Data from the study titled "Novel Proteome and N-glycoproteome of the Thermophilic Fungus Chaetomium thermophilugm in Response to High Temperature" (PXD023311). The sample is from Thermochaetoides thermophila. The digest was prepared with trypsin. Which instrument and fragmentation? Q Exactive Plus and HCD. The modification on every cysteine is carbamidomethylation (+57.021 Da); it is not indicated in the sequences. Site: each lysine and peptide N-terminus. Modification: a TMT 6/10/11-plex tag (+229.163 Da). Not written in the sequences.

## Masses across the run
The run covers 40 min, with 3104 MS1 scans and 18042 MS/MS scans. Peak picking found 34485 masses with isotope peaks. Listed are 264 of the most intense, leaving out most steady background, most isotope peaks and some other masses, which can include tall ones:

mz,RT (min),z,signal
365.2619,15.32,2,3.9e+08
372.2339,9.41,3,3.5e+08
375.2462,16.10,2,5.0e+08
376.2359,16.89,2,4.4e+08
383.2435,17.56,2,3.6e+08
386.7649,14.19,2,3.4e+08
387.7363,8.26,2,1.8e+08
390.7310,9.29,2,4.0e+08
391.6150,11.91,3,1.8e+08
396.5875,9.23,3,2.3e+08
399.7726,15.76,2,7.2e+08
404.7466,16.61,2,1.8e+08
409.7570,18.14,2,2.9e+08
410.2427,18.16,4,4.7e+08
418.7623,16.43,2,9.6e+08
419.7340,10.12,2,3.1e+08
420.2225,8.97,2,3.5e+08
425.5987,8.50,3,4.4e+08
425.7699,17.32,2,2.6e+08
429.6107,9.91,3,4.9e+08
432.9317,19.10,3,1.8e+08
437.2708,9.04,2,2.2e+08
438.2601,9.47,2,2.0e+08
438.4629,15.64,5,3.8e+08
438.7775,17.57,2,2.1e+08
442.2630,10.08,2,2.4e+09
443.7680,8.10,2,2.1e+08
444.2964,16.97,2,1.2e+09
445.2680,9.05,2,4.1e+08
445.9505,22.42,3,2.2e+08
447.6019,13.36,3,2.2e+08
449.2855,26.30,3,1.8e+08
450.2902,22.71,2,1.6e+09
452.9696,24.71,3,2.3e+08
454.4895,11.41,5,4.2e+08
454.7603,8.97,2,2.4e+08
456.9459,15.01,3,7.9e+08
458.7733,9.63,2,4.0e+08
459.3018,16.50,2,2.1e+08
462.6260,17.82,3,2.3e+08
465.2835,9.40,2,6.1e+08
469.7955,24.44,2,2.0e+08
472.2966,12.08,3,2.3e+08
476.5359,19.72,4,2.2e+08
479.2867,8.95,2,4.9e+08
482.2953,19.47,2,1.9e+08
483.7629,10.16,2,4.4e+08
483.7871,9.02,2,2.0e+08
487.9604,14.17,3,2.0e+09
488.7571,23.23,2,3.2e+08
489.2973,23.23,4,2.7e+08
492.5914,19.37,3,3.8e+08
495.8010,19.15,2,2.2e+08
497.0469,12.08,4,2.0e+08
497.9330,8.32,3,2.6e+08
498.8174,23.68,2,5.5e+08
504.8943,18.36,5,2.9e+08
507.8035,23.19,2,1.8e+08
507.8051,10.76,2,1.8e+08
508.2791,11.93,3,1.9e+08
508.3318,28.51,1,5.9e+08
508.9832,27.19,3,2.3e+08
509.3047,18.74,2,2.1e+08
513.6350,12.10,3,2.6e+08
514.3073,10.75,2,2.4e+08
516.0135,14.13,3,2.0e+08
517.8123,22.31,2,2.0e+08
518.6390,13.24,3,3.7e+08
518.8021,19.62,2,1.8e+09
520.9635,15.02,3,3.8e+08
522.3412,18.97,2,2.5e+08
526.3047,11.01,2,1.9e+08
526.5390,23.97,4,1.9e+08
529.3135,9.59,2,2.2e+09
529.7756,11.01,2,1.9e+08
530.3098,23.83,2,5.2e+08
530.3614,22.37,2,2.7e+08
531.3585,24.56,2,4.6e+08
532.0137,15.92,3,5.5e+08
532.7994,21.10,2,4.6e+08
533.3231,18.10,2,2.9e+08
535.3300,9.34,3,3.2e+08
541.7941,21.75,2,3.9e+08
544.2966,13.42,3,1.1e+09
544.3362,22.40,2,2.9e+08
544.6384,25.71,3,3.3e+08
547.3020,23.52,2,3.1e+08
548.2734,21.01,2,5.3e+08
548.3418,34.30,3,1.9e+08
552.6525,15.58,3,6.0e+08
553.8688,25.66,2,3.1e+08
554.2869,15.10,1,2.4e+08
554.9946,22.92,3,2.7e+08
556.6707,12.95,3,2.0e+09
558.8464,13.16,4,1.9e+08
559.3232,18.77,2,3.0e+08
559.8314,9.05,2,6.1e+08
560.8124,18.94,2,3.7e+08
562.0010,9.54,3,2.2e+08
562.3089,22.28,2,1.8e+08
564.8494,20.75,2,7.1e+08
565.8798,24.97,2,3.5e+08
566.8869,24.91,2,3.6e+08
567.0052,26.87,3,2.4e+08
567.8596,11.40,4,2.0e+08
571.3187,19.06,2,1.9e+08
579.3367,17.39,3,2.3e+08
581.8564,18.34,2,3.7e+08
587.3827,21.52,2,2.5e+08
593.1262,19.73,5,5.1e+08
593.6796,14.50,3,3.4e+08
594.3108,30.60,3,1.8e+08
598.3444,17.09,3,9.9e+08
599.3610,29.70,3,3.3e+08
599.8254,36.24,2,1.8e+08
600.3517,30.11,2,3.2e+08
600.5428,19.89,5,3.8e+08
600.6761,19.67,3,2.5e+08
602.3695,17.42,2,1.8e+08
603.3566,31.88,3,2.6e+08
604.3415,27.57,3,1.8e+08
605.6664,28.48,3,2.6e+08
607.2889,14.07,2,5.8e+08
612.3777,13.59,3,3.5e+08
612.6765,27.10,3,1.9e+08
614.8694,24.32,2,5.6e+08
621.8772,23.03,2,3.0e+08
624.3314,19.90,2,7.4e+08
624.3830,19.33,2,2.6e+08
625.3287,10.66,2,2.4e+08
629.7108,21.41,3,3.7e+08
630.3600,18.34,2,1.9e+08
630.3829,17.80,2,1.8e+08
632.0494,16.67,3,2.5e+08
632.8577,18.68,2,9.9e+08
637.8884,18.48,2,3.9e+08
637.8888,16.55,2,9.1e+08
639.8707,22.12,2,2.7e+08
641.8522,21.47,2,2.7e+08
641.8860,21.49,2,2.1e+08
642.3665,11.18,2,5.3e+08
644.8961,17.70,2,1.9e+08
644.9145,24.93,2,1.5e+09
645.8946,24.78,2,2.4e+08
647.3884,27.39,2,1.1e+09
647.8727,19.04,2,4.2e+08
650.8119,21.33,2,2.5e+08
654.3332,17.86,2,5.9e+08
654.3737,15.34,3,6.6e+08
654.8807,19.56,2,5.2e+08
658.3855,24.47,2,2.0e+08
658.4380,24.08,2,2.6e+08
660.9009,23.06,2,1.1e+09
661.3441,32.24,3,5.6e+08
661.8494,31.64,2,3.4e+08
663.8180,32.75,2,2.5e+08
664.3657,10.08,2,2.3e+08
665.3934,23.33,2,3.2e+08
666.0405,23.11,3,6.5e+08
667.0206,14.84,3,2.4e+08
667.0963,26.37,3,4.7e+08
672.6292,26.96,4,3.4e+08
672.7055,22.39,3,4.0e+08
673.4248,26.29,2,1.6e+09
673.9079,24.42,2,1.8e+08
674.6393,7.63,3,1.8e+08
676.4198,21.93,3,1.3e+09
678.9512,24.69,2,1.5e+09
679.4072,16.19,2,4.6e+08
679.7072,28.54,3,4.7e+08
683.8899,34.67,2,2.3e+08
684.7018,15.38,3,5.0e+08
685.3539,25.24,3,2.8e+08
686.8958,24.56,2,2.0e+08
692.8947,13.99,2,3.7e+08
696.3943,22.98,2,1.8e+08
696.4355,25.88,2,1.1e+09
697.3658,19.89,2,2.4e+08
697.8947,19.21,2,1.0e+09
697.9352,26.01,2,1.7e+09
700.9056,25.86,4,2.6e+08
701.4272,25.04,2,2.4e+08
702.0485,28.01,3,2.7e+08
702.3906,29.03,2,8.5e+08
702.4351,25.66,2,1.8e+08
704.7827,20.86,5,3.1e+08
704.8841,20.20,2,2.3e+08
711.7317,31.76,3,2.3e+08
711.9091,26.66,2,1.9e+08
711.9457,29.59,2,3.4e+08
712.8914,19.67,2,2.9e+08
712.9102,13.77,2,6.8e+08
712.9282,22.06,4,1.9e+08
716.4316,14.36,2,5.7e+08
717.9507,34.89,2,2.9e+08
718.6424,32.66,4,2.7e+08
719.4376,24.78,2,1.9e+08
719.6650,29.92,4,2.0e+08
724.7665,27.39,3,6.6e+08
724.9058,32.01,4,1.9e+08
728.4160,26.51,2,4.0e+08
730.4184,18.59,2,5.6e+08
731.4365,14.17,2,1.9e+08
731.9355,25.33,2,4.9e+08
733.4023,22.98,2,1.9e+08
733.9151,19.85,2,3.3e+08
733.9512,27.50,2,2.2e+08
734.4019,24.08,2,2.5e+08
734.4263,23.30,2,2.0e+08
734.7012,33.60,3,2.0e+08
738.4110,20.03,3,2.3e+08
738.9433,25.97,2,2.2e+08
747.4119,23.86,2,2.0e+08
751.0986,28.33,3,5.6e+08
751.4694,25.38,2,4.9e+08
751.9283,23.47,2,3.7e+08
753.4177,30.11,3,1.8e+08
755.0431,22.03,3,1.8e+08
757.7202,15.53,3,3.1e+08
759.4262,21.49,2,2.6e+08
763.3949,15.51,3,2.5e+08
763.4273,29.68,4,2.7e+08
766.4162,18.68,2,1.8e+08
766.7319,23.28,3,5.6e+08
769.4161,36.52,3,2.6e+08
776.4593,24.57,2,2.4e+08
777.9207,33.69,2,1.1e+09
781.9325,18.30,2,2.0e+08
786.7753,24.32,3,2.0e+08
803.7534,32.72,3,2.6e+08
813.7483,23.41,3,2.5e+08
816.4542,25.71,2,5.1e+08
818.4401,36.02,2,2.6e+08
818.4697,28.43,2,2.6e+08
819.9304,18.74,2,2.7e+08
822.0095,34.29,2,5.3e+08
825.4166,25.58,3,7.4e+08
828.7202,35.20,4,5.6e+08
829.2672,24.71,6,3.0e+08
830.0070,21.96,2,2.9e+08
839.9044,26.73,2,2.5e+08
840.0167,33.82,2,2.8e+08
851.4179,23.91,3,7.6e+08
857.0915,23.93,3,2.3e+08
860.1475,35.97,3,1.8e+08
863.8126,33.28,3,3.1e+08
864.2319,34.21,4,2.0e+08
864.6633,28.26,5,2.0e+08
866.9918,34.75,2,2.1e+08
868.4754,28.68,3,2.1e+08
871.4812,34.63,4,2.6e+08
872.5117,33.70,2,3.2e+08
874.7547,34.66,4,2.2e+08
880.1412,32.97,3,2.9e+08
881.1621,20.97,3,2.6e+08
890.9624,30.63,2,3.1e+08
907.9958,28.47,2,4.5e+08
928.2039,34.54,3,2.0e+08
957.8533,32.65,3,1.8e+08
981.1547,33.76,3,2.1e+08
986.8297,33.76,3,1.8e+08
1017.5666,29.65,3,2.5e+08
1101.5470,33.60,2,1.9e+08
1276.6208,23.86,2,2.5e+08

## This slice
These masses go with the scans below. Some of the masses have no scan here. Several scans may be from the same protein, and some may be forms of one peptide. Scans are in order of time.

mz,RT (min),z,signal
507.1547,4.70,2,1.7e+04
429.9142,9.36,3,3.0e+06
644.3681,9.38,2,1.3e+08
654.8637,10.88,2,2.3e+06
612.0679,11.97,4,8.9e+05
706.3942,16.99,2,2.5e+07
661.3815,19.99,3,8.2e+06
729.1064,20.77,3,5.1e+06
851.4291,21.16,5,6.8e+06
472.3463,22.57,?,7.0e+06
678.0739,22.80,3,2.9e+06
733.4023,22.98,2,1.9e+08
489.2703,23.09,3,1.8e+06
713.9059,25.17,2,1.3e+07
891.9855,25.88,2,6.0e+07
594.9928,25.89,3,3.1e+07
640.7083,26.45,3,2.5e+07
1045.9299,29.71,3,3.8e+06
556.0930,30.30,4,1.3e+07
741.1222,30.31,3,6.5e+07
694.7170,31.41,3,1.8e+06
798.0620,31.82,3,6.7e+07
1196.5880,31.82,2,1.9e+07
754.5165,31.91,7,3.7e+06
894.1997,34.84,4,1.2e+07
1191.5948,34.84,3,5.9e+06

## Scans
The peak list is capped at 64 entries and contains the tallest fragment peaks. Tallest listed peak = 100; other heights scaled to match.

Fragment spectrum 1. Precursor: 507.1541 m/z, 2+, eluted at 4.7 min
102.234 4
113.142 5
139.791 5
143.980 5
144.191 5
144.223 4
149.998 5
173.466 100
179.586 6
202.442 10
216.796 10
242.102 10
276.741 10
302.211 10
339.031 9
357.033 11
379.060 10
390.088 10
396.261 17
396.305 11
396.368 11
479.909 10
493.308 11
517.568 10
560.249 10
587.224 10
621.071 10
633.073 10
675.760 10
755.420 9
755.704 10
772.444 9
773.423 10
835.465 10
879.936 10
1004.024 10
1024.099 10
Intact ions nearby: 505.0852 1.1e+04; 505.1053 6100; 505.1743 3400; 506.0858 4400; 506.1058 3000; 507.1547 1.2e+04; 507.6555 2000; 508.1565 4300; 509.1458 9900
Rank 1: no confident match

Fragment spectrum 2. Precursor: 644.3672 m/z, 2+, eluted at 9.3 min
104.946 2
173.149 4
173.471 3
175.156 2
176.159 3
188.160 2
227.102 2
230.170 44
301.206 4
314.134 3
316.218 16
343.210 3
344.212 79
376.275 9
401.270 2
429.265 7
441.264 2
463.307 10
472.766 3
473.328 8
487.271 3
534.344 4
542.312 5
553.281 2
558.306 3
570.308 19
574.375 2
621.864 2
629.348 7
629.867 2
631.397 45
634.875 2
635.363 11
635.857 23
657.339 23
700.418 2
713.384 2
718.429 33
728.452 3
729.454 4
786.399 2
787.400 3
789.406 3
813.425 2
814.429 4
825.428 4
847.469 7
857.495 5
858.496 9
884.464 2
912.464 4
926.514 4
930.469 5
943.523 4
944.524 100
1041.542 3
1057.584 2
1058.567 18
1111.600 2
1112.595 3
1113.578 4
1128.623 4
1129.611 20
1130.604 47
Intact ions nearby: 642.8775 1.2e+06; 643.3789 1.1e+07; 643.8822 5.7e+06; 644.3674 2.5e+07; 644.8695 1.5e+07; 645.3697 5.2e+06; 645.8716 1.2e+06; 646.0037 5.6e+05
Rank 1: NPESPASK [99%]
What each peak is:
- 376.275: y1
- 463.307: y2
- 534.344: y3
- 631.397: y4
- 718.429: y5
- 847.469: y6
- 944.524: y7
- 472.766: y7^2
- 344.212: b1
- 441.264: b2
- 570.308: b3
- 657.339: b4
- 825.428: b6
- 912.464: b7
- 700.418: y5-18
- 926.514: y7-18
- 553.281: b3-17
- 316.218: a1
- 542.312: a3
- 629.348: a4
- 884.464: a7
- 635.363: parent-18^2
- 635.857: parent-17^2
- 227.102: int PE
- 314.134: int PES
- 230.170: tag ion

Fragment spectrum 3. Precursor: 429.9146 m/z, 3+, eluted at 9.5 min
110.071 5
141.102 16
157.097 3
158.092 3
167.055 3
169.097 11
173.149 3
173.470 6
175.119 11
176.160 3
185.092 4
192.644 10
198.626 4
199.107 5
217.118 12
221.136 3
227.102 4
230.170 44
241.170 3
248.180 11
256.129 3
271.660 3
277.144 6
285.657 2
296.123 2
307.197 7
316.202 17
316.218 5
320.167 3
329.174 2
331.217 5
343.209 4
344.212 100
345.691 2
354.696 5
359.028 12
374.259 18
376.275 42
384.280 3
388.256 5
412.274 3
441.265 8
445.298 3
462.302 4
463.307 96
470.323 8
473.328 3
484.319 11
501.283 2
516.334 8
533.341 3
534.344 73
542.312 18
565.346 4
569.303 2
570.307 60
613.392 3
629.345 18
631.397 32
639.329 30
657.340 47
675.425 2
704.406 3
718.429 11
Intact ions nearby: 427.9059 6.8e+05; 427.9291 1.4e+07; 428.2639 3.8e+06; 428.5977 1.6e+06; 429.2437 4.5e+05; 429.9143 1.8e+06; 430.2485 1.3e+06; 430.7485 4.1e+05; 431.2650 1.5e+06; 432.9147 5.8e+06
Same neutral mass as scan 2, at another charge and at about the same time. Shared peaks include that scan's b2, b3, b4, y1, y2, y3, y4 and y5.
Rank 1: NPESPASK [99%]
What each peak is:
- 376.275: y1
- 463.307: y2
- 534.344: y3
- 631.397: y4
- 316.202: y4^2
- 718.429: y5
- 344.212: b1
- 441.265: b2
- 570.307: b3
- 657.340: b4
- 445.298: y2-18
- 516.334: y3-18
- 613.392: y4-18
- 307.197: y4-18^2
- 639.329: b4-18
- 316.218: a1
- 542.312: a3
- 629.345: a4
- 141.102: int PA-28
- 157.097: int SP-28
- 169.097: int PA
- 185.092: int SP
- 199.107: int PE-28
- 227.102: int PE
- 256.129: int SPA
- 230.170: tag ion

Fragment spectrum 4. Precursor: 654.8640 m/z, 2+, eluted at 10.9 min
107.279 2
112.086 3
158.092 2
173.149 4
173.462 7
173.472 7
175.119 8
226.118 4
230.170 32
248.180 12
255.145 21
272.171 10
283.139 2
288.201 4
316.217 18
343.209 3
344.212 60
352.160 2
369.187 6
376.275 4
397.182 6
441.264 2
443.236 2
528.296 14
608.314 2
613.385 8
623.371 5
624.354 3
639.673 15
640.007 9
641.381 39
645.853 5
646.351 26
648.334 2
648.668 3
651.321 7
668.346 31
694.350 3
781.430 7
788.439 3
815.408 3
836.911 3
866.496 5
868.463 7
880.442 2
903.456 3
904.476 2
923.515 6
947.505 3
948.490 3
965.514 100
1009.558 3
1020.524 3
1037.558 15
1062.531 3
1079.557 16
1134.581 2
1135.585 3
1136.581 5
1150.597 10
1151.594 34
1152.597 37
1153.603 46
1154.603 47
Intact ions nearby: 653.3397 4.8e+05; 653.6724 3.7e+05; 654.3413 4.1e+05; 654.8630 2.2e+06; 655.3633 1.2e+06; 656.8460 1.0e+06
Rank 1: NPSLPQGNPR [99%]
What each peak is:
- 175.119: y1
- 272.171: y2
- 443.236: y4
- 668.346: y6
- 781.430: y7
- 868.463: y8
- 965.514: y9
- 344.212: b1
- 441.264: b2
- 528.296: b3
- 641.381: b4
- 866.496: b6
- 923.515: b7
- 1037.558: b8
- 158.092: y1-17
- 255.145: y2-17
- 369.187: y3-17
- 651.321: y6-17
- 947.505: y9-18
- 948.490: y9-17
- 623.371: b4-18
- 624.354: b4-17
- 1020.524: b8-17
- 316.217: a1
- 613.385: a4
- 1009.558: a8
- 645.853: parent-18^2
- 646.351: parent-17^2
- 226.118: int PQ
- 283.139: int PQG
- 397.182: int PQGN
- 112.086: R-17 immonium
- 230.170: tag ion

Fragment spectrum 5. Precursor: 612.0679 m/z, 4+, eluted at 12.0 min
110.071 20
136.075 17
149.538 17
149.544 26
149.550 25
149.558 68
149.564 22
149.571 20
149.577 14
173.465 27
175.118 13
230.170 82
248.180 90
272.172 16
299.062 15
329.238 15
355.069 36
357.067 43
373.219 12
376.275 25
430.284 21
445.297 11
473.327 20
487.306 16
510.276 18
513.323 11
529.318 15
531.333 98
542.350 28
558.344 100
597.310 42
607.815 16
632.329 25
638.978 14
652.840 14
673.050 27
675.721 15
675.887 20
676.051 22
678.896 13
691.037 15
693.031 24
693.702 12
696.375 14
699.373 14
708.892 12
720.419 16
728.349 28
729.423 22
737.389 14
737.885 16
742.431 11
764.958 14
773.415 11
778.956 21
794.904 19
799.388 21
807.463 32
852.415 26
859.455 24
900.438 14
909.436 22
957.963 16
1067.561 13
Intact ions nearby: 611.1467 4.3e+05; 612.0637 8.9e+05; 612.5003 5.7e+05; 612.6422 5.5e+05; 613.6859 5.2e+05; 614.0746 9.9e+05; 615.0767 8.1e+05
Rank 1: VTTPNDDSKETAMSHTPR [99%]
What each peak is:
- 175.118: y1
- 272.172: y2
- 373.219: y3
- 510.276: y4
- 597.310: y5
- 728.349: y6
- 799.388: y7
- 900.438: y8
- 737.389: y11^2
- 794.904: y12^2
- 852.415: y13^2
- 909.436: y14^2
- 957.963: y15^2
- 638.978: y15^3
- 329.238: b1
- 430.284: b2
- 531.333: b3
- 742.431: b5
- 708.892: b9^2
- 773.415: b10^2
- 859.455: b12^2
- 513.323: b3-18
- 607.815: parent-17^4
- 110.071: H immonium
- 230.170: tag ion
- 737.885: y11^2 isotope

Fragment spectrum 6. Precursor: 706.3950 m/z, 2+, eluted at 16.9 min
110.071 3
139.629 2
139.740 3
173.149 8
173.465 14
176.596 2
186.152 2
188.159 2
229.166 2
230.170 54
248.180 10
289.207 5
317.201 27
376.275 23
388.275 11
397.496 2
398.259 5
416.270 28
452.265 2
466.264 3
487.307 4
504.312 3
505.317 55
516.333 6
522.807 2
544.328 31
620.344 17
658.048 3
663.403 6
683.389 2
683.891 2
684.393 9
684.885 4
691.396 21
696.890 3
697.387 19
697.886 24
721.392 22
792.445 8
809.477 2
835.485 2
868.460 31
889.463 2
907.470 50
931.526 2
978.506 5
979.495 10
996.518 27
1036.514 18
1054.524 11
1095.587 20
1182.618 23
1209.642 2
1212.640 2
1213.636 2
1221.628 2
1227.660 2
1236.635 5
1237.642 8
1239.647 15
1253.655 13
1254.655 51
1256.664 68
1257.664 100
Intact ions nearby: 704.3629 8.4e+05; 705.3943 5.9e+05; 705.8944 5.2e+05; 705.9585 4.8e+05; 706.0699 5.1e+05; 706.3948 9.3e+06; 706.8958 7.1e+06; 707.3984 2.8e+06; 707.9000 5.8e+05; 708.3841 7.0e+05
Rank 1: SVQFTDEK [99%]
What each peak is:
- 376.275: y1
- 505.317: y2
- 620.344: y3
- 721.392: y4
- 868.460: y5
- 996.518: y6
- 1095.587: y7
- 317.201: b1
- 416.270: b2
- 544.328: b3
- 691.396: b4
- 792.445: b5
- 907.470: b6
- 1036.514: b7
- 487.307: y2-18
- 978.506: y6-18
- 979.495: y6-17
- 398.259: b2-18
- 889.463: b6-18
- 289.207: a1
- 388.275: a2
- 516.333: a3
- 663.403: a4
- 697.387: parent-18^2
- 697.886: parent-17^2
- 230.170: tag ion

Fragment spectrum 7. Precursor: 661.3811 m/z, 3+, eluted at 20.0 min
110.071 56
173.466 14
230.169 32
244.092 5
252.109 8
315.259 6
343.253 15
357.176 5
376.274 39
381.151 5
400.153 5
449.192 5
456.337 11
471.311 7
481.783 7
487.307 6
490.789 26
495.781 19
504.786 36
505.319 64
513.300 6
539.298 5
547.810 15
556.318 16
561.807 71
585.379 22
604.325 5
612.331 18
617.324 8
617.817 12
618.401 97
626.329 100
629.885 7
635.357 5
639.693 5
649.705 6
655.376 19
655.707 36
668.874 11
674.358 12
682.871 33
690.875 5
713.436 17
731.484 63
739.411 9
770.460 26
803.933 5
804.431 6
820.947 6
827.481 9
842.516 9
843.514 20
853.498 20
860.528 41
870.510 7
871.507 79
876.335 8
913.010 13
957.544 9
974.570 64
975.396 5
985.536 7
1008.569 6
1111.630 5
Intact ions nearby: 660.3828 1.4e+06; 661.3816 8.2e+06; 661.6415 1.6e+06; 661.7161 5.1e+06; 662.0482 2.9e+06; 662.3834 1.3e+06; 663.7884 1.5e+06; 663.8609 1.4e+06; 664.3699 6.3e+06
Rank 1: IIEQGTHNELLEK [99%]
What each peak is:
- 376.274: y1
- 505.319: y2
- 618.401: y3
- 731.484: y4
- 860.528: y5
- 974.570: y6
- 1111.630: y7
- 556.318: y7^2
- 635.357: y9^2
- 343.253: b1
- 456.337: b2
- 585.379: b3
- 713.436: b4
- 770.460: b5
- 871.507: b6
- 1008.569: b7
- 504.786: b7^2
- 561.807: b8^2
- 626.329: b9^2
- 682.871: b10^2
- 739.411: b11^2
- 803.933: b12^2
- 487.307: y2-18
- 842.516: y5-18
- 957.544: y6-17
- 547.810: y7-17^2
- 853.498: b6-18
- 495.781: b7-18^2
- 617.324: b9-18^2
- 617.817: b9-17^2
- 674.358: b10-17^2
- 315.259: a1
- 843.514: a6
- 655.376: parent-18^3
- 655.707: parent-17^3
- 244.092: int NE
- 252.109: int HN
- 357.176: int NEL
- 381.151: int HNE
- 110.071: H immonium
- 230.169: tag ion
- 804.431: b12^2 isotope

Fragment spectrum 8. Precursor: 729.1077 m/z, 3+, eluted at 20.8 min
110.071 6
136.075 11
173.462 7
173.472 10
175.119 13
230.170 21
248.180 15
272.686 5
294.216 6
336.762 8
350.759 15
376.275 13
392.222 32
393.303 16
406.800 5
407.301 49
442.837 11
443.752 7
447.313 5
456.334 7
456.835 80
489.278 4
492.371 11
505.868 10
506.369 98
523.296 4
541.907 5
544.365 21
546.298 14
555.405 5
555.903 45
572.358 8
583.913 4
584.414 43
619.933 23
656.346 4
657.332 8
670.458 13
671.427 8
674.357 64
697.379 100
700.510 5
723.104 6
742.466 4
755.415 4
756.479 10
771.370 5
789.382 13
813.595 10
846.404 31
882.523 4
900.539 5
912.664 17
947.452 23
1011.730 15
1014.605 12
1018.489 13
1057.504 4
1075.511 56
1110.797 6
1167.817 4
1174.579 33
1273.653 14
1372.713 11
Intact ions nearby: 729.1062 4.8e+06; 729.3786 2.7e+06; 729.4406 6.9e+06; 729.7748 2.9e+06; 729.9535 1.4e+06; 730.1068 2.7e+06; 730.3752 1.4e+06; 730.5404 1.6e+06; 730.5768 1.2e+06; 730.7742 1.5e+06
Rank 1: KLIVVVGATGN(+0.98)QGGSVAR [99%]
What each peak is:
- 175.119: y1
- 489.278: y5
- 546.298: y6
- 674.357: y7
- 789.382: y8
- 846.404: y9
- 947.452: y10
- 1018.489: y11
- 1075.511: y12
- 1174.579: y13
- 1273.653: y14
- 1372.713: y15
- 294.216: b1^2
- 700.510: b2
- 350.759: b2^2
- 813.595: b3
- 407.301: b3^2
- 912.664: b4
- 456.835: b4^2
- 1011.730: b5
- 506.369: b5^2
- 1110.797: b6
- 555.903: b6^2
- 1167.817: b7
- 584.414: b7^2
- 619.933: b8^2
- 670.458: b9^2
- 756.479: b11^2
- 656.346: y7-18
- 657.332: y7-17
- 771.370: y8-18
- 1057.504: y12-18
- 723.104: parent-18^3
- 230.170: tag ion

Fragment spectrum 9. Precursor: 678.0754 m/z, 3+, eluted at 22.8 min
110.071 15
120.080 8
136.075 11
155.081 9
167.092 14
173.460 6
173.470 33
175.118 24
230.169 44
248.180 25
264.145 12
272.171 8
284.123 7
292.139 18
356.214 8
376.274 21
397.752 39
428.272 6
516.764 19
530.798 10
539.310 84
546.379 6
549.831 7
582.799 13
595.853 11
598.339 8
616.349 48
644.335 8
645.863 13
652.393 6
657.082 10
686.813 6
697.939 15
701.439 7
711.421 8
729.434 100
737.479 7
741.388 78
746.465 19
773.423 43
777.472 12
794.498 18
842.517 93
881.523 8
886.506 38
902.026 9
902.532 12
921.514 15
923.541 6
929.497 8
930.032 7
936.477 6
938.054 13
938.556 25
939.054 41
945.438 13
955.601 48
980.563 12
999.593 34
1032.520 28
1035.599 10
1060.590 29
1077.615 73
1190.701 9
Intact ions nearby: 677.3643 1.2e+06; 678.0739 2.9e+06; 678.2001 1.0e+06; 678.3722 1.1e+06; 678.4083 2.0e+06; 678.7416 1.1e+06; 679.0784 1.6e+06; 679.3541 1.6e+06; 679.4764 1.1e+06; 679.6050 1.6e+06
Rank 1: PTSTILLPGEGPVIRPR [99%]
What each peak is:
- 175.118: y1
- 272.171: y2
- 737.479: y6
- 794.498: y7
- 397.752: y7^2
- 923.541: y8
- 980.563: y9
- 1077.615: y10
- 539.310: y10^2
- 1190.701: y11
- 595.853: y11^2
- 652.393: y12^2
- 428.272: b2
- 616.349: b4
- 729.434: b5
- 842.517: b6
- 955.601: b7
- 777.472: y7-17
- 1060.590: y10-17
- 530.798: y10-17^2
- 598.339: b4-18
- 711.421: b5-18
- 701.439: a5
- 155.081: int PG
- 284.123: int PGE
- 230.169: tag ion

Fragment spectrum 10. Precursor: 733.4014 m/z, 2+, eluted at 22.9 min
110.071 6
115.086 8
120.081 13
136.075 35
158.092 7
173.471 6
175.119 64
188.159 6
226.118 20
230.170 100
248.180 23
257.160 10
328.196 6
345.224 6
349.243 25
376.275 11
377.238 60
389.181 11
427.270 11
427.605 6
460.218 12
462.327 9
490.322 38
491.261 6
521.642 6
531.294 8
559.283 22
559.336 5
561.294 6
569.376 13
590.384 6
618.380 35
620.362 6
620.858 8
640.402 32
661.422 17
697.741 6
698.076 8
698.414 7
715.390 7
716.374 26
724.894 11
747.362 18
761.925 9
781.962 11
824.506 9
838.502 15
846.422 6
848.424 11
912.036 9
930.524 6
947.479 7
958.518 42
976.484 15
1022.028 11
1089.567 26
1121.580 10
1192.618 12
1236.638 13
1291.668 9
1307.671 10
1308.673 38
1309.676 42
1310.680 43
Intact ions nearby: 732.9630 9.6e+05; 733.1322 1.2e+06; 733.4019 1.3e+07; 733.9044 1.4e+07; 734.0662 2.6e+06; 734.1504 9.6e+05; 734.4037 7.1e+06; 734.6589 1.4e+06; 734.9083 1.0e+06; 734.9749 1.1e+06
Rank 1: FLQDPQYAVR [99%]
What each peak is:
- 175.119: y1
- 345.224: y3
- 848.424: y7
- 976.484: y8
- 1089.567: y9
- 377.238: b1
- 490.322: b2
- 618.380: b3
- 958.518: b6
- 1121.580: b7
- 1192.618: b8
- 158.092: y1-17
- 257.160: y2-17
- 328.196: y3-17
- 491.261: y4-17
- 715.390: b4-18
- 716.374: b4-17
- 349.243: a1
- 462.327: a2
- 590.384: a3
- 930.524: a6
- 724.894: parent-17^2
- 226.118: int PQ
- 389.181: int PQY
- 460.218: int PQYA
- 559.283: int PQYAV
- 120.081: F immonium
- 136.075: Y immonium
- 230.170: tag ion

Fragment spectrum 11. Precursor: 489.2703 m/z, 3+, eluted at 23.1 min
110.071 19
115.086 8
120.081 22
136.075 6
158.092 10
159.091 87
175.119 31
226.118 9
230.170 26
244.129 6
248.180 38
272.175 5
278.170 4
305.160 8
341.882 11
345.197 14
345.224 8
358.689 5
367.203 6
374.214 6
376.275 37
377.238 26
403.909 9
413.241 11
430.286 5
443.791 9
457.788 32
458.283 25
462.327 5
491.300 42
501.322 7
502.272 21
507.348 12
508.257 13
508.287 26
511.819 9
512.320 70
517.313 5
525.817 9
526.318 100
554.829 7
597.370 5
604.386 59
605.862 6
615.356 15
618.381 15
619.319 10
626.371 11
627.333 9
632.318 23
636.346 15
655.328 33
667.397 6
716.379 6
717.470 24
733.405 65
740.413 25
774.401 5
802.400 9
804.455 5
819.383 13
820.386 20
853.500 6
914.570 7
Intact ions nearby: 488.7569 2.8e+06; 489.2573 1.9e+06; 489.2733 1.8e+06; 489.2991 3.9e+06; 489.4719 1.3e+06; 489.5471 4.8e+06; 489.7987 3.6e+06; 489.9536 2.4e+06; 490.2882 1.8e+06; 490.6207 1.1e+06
The same neutral mass as scan 10, in a different charge state and at about the same time. Recurring here: that scan's b1, b3, y1 and y3.
Rank 1: FLQDPQYAVR [99%]
What each peak is:
- 175.119: y1
- 345.224: y3
- 508.287: y4
- 636.346: y5
- 367.203: y6^2
- 377.238: b1
- 618.381: b3
- 733.405: b4
- 158.092: y1-17
- 619.319: y5-17
- 358.689: y6-17^2
- 716.379: b4-17
- 462.327: a2
- 120.081: F immonium
- 136.075: Y immonium
- 230.170: tag ion
Probably mixed in: DLPANLLQAQR (3+, m/z 489.95): y3 374.214, b2 458.283, y4 502.272, y5 615.356, b4 626.371, b5 740.413, b6 853.500

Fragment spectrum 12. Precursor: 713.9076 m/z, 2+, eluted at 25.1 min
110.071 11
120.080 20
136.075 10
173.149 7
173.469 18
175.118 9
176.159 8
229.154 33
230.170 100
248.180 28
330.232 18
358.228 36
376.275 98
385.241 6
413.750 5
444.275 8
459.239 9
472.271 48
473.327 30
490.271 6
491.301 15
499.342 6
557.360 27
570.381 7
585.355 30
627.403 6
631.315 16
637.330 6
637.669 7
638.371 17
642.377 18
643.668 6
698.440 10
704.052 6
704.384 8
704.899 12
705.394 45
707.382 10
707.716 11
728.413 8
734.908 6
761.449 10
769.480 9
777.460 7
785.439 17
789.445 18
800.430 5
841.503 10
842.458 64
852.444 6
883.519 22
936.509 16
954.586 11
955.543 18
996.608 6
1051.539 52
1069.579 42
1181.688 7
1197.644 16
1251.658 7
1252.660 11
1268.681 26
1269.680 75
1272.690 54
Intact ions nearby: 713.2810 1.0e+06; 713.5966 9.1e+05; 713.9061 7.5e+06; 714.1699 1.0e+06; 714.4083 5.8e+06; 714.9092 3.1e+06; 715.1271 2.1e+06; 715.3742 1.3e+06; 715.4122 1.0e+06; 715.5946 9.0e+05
Rank 1: QNIGFFDK [99%]
What each peak is:
- 376.275: y1
- 491.301: y2
- 638.371: y3
- 785.439: y4
- 842.458: y5
- 955.543: y6
- 1069.579: y7
- 358.228: b1
- 472.271: b2
- 585.355: b3
- 642.377: b4
- 789.445: b5
- 936.509: b6
- 1051.539: b7
- 330.232: a1
- 444.275: a2
- 557.360: a3
- 761.449: a5
- 704.899: parent-18^2
- 705.394: parent-17^2
- 120.080: F immonium
- 230.170: tag ion

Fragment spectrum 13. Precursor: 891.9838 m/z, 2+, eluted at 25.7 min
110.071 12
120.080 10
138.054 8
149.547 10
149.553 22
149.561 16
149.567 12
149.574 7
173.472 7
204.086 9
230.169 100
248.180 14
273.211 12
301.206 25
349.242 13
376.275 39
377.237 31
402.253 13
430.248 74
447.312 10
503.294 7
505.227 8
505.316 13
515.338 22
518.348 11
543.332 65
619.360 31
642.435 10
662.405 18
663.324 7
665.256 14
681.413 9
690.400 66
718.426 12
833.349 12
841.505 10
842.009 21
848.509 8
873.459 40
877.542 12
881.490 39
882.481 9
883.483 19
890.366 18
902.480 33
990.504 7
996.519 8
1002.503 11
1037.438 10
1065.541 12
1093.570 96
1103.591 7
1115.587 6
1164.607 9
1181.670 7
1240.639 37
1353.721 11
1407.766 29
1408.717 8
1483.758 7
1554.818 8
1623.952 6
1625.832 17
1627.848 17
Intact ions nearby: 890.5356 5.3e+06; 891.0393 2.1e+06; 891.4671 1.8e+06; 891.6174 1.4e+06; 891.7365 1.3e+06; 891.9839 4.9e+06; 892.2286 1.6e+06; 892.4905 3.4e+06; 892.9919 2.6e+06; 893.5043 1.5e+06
Rank 1: AEIFPDYVNEK [99%]
What each peak is:
- 376.275: y1
- 505.316: y2
- 619.360: y3
- 718.426: y4
- 881.490: y5
- 996.519: y6
- 1093.570: y7
- 1240.639: y8
- 1353.721: y9
- 301.206: b1
- 430.248: b2
- 543.332: b3
- 690.400: b4
- 902.480: b6
- 1065.541: b7
- 1164.607: b8
- 273.211: a1
- 402.253: a2
- 515.338: a3
- 662.405: a4
- 120.080: F immonium
- 230.169: tag ion
Probably mixed in: FPENSVSLYAAK (2+, m/z 892.50): y2 447.312, y3 518.348, y4 681.413, b7 990.504, b8 1103.591, y9 1181.670, y11 1407.766, b11 1408.717

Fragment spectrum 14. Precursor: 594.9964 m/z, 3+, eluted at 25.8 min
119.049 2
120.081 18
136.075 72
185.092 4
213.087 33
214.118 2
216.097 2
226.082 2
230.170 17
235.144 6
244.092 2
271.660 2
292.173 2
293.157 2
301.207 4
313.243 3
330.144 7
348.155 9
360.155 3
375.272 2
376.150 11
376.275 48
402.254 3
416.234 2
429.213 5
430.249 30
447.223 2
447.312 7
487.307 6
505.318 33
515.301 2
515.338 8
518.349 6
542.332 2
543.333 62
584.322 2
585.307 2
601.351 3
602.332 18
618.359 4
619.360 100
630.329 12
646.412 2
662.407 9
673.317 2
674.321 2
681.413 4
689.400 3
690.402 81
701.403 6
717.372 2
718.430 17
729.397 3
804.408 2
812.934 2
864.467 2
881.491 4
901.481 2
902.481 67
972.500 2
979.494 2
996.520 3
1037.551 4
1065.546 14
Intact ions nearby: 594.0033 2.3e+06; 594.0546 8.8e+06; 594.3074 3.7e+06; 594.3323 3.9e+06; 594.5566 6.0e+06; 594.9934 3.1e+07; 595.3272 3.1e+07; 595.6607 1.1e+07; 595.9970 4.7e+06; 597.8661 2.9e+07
The same neutral mass as scan 13, at another charge and at about the same time. The peaks in common include scan 13's b6, b7, y1, y2, y3, y4, y5 and y6.
Rank 1: AEIFPDYVNEK [90%]
What each peak is:
- 376.275: y1
- 505.318: y2
- 619.360: y3
- 718.430: y4
- 881.491: y5
- 996.520: y6
- 301.207: b1
- 430.249: b2
- 543.333: b3
- 690.402: b4
- 902.481: b6
- 1065.546: b7
- 487.307: y2-18
- 601.351: y3-18
- 602.332: y3-17
- 701.403: y4-17
- 864.467: y5-17
- 979.494: y6-17
- 402.254: a2
- 515.338: a3
- 662.407: a4
- 1037.551: a7
- 185.092: int PD-28
- 213.087: int PD
- 214.118: int VN
- 216.097: int NE-28
- 226.082: int NE-18
- 244.092: int NE
- 360.155: int FPD
- 376.150: int PDY
- 120.081: F immonium
- 136.075: Y immonium
- 230.170: tag ion
Probably mixed in: FPENSVSLYAAK (3+, m/z 595.34): y2 447.312, y3 518.349, y4 681.413, b4 717.372, b5 804.408

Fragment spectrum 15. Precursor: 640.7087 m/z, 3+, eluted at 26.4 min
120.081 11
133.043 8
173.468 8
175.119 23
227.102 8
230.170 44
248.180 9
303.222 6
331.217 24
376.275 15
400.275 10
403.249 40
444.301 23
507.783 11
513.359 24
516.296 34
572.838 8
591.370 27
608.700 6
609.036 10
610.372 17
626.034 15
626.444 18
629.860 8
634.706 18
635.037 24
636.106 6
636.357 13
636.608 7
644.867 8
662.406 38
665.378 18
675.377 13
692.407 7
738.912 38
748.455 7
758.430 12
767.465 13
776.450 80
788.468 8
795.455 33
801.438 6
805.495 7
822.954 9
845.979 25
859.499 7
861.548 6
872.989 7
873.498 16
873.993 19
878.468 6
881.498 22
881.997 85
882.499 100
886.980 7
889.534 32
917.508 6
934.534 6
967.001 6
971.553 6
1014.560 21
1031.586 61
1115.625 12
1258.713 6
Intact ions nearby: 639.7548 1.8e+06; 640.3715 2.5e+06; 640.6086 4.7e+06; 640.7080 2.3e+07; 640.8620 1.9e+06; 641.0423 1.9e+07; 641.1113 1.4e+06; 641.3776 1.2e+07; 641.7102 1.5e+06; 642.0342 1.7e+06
Rank 1: TIFANLPEICKR [99%]
What each peak is:
- 175.119: y1
- 692.407: y3
- 805.495: y4
- 403.249: y4^2
- 934.534: y5
- 1031.586: y6
- 516.296: y6^2
- 572.838: y7^2
- 1258.713: y8
- 629.860: y8^2
- 665.378: y9^2
- 738.912: y10^2
- 795.455: y11^2
- 331.217: b1
- 444.301: b2
- 591.370: b3
- 662.406: b4
- 776.450: b5
- 889.534: b6
- 1115.625: b8
- 873.498: b11^2
- 675.377: y3-17
- 788.468: y4-17
- 917.508: y5-17
- 1014.560: y6-17
- 507.783: y6-17^2
- 303.222: a1
- 748.455: a5
- 634.706: parent-18^3
- 635.037: parent-17^3
- 227.102: int PE
- 120.081: F immonium
- 133.043: C(cam) immonium
- 230.170: tag ion
- 873.993: b11^2 isotope

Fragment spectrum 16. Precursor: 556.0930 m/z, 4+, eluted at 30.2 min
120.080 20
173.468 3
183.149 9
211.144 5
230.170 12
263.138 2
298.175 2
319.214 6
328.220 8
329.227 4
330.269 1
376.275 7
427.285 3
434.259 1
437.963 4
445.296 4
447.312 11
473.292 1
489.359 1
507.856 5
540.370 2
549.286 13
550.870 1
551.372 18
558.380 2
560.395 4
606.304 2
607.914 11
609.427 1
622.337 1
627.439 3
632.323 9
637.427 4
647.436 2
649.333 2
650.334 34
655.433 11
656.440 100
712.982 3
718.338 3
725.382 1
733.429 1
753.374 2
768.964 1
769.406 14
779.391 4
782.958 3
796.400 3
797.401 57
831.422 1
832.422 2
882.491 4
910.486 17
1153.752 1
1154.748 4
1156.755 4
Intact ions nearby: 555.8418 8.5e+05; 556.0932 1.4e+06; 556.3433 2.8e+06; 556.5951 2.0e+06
Rank 1: GFDTFLPLSKPIAK [99%]
What each peak is:
- 376.275: y1
- 447.312: y2
- 560.395: y3
- 329.227: y4^2
- 507.856: y5^2
- 551.372: y6^2
- 607.914: y7^2
- 656.440: y8^2
- 437.963: y8^3
- 712.982: y9^2
- 434.259: b2
- 549.286: b3
- 650.334: b4
- 797.401: b5
- 910.486: b6
- 782.958: b10^2
- 647.436: y8-18^2
- 632.323: b4-18
- 779.391: b5-18
- 622.337: a4
- 769.406: a5
- 882.491: a6
- 183.149: int LP-28
- 211.144: int LP
- 298.175: int PLS
- 427.285: int SK-18
- 445.296: int SK
- 540.370: int LSK-18
- 558.380: int LSK
- 655.433: int PLSK
- 120.080: F immonium
- 230.170: tag ion

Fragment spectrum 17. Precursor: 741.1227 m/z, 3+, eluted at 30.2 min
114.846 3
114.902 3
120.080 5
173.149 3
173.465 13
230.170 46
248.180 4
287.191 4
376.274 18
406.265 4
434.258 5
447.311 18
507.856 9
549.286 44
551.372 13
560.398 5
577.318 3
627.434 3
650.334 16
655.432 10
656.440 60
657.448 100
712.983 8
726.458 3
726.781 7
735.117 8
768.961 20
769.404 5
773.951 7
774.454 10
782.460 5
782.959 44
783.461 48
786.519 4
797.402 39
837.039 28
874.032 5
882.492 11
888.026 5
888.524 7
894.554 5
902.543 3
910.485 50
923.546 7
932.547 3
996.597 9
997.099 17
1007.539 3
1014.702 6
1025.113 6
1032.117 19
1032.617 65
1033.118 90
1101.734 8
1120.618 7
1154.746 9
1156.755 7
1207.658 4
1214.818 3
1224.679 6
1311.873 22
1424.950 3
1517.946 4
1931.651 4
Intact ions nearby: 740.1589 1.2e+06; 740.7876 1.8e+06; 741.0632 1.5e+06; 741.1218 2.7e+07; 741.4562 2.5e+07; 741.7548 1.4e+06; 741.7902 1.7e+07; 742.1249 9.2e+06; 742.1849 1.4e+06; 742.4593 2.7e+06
The same neutral mass as scan 16, in a different charge state and at about the same time. Recurring here: scan 16's b10^2, y1, y2, y3, y5^2, y6^2, y8^2 and y9^2.
Rank 1: GFDTFLPLSKPIAK [99%]
What each peak is:
- 376.274: y1
- 447.311: y2
- 560.398: y3
- 657.448: y4
- 1014.702: y5
- 507.856: y5^2
- 1101.734: y6
- 551.372: y6^2
- 1214.818: y7
- 1311.873: y8
- 656.440: y8^2
- 1424.950: y9
- 712.983: y9^2
- 786.519: y10^2
- 837.039: y11^2
- 894.554: y12^2
- 287.191: b1
- 434.258: b2
- 549.286: b3
- 650.334: b4
- 797.402: b5
- 910.485: b6
- 1007.539: b7
- 1120.618: b8
- 1207.658: b9
- 782.959: b10^2
- 888.026: b12^2
- 923.546: b13^2
- 773.951: b10-18^2
- 406.265: a2
- 769.404: a5
- 882.492: a6
- 735.117: parent-18^3
- 655.432: int PLSK
- 120.080: F immonium
- 230.170: tag ion
- 774.454: b10-18^2 isotope
- 783.461: b10^2 isotope
- 888.524: b12^2 isotope

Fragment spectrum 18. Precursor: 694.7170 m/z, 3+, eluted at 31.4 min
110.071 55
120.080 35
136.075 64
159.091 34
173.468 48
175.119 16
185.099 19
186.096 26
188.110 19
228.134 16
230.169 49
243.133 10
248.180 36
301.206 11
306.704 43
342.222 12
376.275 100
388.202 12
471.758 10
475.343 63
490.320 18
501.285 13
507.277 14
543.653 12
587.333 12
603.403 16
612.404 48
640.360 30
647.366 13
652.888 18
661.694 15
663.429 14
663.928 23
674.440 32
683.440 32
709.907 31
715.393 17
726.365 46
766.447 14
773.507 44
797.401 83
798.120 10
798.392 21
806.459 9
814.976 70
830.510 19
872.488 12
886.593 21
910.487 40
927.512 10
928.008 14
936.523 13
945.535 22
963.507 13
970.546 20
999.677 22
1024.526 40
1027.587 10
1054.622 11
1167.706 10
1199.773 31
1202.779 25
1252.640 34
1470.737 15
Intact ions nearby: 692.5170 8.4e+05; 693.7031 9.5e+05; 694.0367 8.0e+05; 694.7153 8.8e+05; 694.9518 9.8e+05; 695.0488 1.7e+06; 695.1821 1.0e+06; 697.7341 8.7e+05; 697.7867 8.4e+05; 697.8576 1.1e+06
Rank 1: GYFEAINLDFAHVK [99%]
What each peak is:
- 376.275: y1
- 475.343: y2
- 612.404: y3
- 306.704: y3^2
- 683.440: y4
- 342.222: y4^2
- 830.510: y5
- 945.535: y6
- 726.365: b4
- 797.401: b5
- 910.487: b6
- 1024.526: b7
- 1252.640: b9
- 1470.737: b11
- 228.134: int IN
- 110.071: H immonium
- 120.080: F immonium
- 136.075: Y immonium
- 230.169: tag ion

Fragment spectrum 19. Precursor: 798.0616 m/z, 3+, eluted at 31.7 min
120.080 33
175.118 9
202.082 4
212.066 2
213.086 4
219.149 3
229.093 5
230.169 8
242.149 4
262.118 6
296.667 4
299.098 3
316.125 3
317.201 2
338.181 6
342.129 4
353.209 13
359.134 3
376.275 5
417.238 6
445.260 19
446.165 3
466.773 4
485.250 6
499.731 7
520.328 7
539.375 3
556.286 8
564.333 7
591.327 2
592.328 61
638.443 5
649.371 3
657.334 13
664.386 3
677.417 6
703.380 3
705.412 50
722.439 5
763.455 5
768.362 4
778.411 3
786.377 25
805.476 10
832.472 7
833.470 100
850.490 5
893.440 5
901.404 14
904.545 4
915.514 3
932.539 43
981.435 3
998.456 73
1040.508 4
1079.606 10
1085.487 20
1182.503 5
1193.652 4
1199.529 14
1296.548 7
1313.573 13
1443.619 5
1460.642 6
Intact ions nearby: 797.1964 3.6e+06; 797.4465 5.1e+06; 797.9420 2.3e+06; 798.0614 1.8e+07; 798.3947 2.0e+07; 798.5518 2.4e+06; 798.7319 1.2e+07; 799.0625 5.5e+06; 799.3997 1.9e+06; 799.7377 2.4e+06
Rank 1: SQFLQVFNNSPDETAFYR [99%]
What each peak is:
- 175.118: y1
- 338.181: y2
- 485.250: y3
- 556.286: y4
- 657.334: y5
- 786.377: y6
- 901.404: y7
- 998.456: y8
- 499.731: y8^2
- 1085.487: y9
- 1199.529: y10
- 1313.573: y11
- 1460.642: y12
- 317.201: b1
- 445.260: b2
- 592.328: b3
- 705.412: b4
- 833.470: b5
- 932.539: b6
- 1079.606: b7
- 1193.652: b8
- 768.362: y6-18
- 981.435: y8-17
- 1182.503: y10-17
- 1296.548: y11-17
- 1443.619: y12-17
- 915.514: b6-17
- 564.333: a3
- 677.417: a4
- 805.476: a5
- 904.545: a6
- 202.082: int NS
- 213.086: int PD
- 229.093: int NN
- 242.149: int LQ
- 262.118: int FN
- 316.125: int NNS
- 342.129: int PDE
- 120.080: F immonium
- 230.169: tag ion

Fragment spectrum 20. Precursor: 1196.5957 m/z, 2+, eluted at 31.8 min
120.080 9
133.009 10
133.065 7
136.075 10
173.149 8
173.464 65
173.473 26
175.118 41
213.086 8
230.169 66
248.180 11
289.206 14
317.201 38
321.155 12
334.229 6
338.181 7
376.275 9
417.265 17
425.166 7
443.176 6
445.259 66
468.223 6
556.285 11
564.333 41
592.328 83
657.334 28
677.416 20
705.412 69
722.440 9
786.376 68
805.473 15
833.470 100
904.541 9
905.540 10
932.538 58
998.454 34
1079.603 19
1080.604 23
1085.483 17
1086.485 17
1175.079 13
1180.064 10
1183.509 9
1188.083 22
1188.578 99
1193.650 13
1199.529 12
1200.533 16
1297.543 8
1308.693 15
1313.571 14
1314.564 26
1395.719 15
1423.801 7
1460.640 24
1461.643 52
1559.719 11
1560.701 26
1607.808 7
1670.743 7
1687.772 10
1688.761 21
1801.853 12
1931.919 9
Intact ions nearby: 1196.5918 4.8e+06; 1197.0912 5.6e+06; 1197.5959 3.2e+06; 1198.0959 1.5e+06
The same neutral mass as scan 19, at another charge and at about the same time. Recurring here: that scan's y4, y5, y6, y8, y9, y10, y11 and y12.
Rank 1: SQFLQVFNNSPDETAFYR [99%]
What each peak is:
- 175.118: y1
- 338.181: y2
- 556.285: y4
- 657.334: y5
- 786.376: y6
- 998.454: y8
- 1085.483: y9
- 1199.529: y10
- 1313.571: y11
- 1460.640: y12
- 1559.719: y13
- 1687.772: y14
- 317.201: b1
- 445.259: b2
- 592.328: b3
- 705.412: b4
- 833.470: b5
- 932.538: b6
- 1079.603: b7
- 1193.650: b8
- 321.155: y2-17
- 468.223: y3-17
- 1670.743: y14-17
- 289.206: a1
- 417.265: a2
- 564.333: a3
- 677.416: a4
- 805.473: a5
- 904.541: a6
- 1188.083: parent-17^2
- 213.086: int PD
- 443.176: int PDET
- 120.080: F immonium
- 136.075: Y immonium
- 230.169: tag ion
- 905.540: a6 isotope
- 1080.604: b7 isotope
- 1086.485: y9 isotope
- 1200.533: y10 isotope

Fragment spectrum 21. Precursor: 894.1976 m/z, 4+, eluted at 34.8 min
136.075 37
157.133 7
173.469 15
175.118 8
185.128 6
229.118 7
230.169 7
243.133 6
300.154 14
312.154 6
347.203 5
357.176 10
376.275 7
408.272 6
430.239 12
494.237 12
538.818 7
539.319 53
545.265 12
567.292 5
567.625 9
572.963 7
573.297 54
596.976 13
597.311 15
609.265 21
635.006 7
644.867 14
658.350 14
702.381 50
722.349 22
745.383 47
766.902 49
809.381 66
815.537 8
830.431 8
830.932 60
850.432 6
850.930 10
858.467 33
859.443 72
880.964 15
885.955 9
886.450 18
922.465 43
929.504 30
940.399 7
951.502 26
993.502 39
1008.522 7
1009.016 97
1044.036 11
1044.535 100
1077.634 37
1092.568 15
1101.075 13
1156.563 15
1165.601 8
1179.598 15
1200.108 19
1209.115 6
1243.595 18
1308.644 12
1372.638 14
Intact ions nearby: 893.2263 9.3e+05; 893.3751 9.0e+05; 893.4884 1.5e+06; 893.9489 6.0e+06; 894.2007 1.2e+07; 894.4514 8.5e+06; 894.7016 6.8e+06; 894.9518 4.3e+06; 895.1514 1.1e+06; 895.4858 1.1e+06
Rank 1: LKDFDPNDEQGALDAIESYALSIDM(+15.99)TAR via the M+1 peak [99%]
What each peak is:
- 175.118: y1
- 347.203: y3
- 494.237: y4
- 609.265: y5
- 722.349: y6
- 809.381: y7
- 922.465: y8
- 993.502: y9
- 1156.563: y10
- 1243.595: y11
- 1372.638: y12
- 815.537: b3
- 408.272: b3^2
- 1077.634: b5
- 539.319: b5^2
- 644.867: b7^2
- 702.381: b8^2
- 766.902: b9^2
- 830.932: b10^2
- 859.443: b11^2
- 951.502: b13^2
- 1009.016: b14^2
- 1044.535: b15^2
- 1101.075: b16^2
- 1165.601: b17^2
- 1209.115: b18^2
- 430.239: y4-64
- 545.265: y5-64
- 658.350: y6-64
- 745.383: y7-64
- 858.467: y8-64
- 929.504: y9-64
- 1179.598: y11-64
- 1308.644: y12-64
- 850.432: b11-18^2
- 850.930: b11-17^2
- 885.955: b12-18^2
- 886.450: b12-17^2
- 1092.568: b16-17^2
- 1200.108: b18-18^2
- 157.133: int AL-28
- 185.128: int AL
- 229.118: int LD
- 243.133: int IE
- 300.154: int ALD
- 357.176: int GALD
- 136.075: Y immonium
- 230.169: tag ion

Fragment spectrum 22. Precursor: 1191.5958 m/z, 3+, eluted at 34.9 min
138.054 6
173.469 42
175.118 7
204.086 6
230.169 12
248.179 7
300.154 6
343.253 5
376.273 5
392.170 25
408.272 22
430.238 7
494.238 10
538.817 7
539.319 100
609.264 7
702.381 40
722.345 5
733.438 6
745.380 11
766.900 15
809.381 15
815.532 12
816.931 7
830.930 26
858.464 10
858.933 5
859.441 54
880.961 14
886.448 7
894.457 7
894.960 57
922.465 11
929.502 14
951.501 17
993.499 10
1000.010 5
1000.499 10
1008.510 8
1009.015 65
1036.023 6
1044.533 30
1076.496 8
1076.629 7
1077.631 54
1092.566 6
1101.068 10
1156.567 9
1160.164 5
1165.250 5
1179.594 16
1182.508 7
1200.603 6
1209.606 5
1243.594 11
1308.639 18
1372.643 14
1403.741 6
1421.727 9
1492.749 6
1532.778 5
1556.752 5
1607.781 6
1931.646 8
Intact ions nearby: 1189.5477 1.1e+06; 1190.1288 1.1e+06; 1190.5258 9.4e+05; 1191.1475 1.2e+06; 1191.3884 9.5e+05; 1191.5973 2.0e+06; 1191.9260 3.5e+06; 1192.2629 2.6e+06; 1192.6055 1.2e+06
Rank 1: LKDFDPNDEQGALDAIESYALSIDM(+15.99)TAR [99%]
What each peak is:
- 175.118: y1
- 494.238: y4
- 609.264: y5
- 722.345: y6
- 809.381: y7
- 922.465: y8
- 993.499: y9
- 1156.567: y10
- 1243.594: y11
- 1372.643: y12
- 1556.752: y14
- 343.253: b1
- 815.532: b3
- 408.272: b3^2
- 1077.631: b5
- 539.319: b5^2
- 1403.741: b8
- 702.381: b8^2
- 766.900: b9^2
- 830.930: b10^2
- 859.441: b11^2
- 894.960: b12^2
- 951.501: b13^2
- 1009.015: b14^2
- 1044.533: b15^2
- 1101.068: b16^2
- 430.238: y4-64
- 745.380: y7-64
- 858.464: y8-64
- 929.502: y9-64
- 1179.594: y11-64
- 1308.639: y12-64
- 1421.727: y13-64
- 1607.781: y15-64
- 886.448: b12-17^2
- 1000.010: b14-18^2
- 1000.499: b14-17^2
- 1036.023: b15-17^2
- 1092.566: b16-17^2
- 1200.603: b18-17^2
- 300.154: int ALD
- 230.169: tag ion

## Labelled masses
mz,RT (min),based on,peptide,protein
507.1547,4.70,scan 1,unassigned,-
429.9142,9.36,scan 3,NPESPASK,NmrA-like domain-containing protein (G0SFV9)
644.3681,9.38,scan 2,NPESPASK,NmrA-like domain-containing protein (G0SFV9)
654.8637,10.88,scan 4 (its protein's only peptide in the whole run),NPSLPQGNPR,Putative universal stress protein (G0S6U6) (rests on one peptide)
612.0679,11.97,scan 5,VTTPNDDSKETAMSHTPR,Initiation factor 2 beta-like protein (G0SDC3)
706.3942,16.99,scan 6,SVQFTDEK,Initiation factor 2 beta-like protein (G0SDC3)
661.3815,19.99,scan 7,IIEQGTHNELLEK,Mating factor A secretion protein STE6-like protein (G0S617)
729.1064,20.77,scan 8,KLIVVVGATGN(+0.98)QGGSVAR,NmrA-like domain-containing protein (G0SFV9)
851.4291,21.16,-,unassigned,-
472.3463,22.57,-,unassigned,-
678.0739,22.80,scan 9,PTSTILLPGEGPVIRPR,Fumarylacetoacetase-like C-terminal domain-containing protein (G0SCC0)
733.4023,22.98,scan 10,FLQDPQYAVR,NmrA-like domain-containing protein (G0SFV9)
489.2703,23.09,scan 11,FLQDPQYAVR,NmrA-like domain-containing protein (G0SFV9)
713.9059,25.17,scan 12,QNIGFFDK,Mating factor A secretion protein STE6-like protein (G0S617)
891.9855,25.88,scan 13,AEIFPDYVNEK,NmrA-like domain-containing protein (G0SFV9)
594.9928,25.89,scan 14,AEIFPDYVNEK,NmrA-like domain-containing protein (G0SFV9)
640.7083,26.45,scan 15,TIFANLPEICKR,Initiation factor 2 beta-like protein (G0SDC3)
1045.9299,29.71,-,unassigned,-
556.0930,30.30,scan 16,GFDTFLPLSKPIAK,Fumarylacetoacetase-like C-terminal domain-containing protein (G0SCC0)
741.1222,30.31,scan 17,GFDTFLPLSKPIAK,Fumarylacetoacetase-like C-terminal domain-containing protein (G0SCC0)
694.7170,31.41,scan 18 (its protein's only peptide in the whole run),GYFEAINLDFAHVK,Zn(2)-C6 fungal-type domain-containing protein (G0S5U6) (rests on one peptide)
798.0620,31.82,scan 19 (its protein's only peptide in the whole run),SQFLQVFNNSPDETAFYR,Protein transport protein SEC23 (G0SGH7) (rests on one peptide)
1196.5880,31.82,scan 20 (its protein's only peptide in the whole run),SQFLQVFNNSPDETAFYR,Protein transport protein SEC23 (G0SGH7) (rests on one peptide)
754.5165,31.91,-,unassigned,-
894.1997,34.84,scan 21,LKDFDPNDEQGALDAIESYALSIDM(+15.99)TAR via the M+1 peak,Fumarylacetoacetase-like C-terminal domain-containing protein (G0SCC0)
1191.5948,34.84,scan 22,LKDFDPNDEQGALDAIESYALSIDM(+15.99)TAR,Fumarylacetoacetase-like C-terminal domain-containing protein (G0SCC0)

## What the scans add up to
- Scans 2, 3, 8, 10, 11, 13 and 14: 4 peptides of NmrA-like domain-containing protein (CTHT_0072310, G0SFV9, Chaetomium thermophilum). These scans cover residues 11-28, 30-39, 44-51 and 164-174 of its 356 residues.
- Scans 5, 6 and 15: 3 peptides of Initiation factor 2 beta-like protein (CTHT_0051270, G0SDC3, Chaetomium thermophilum). These scans cover residues 16-23, 35-52 and 229-240 of its 343 residues.
- Scans 7 and 12: 2 peptides of Mating factor A secretion protein STE6-like protein (CTHT_0025690, G0S617, Chaetomium thermophilum). These scans cover residues 204-211 and 661-673 of its 1351 residues.
- Scans 9, 16, 17, 21 and 22: 3 peptides of Fumarylacetoacetase-like C-terminal domain-containing protein (CTHT_0056680, G0SCC0, Chaetomium thermophilum). These scans cover residues 50-66, 84-111 and 129-142 of its 242 residues.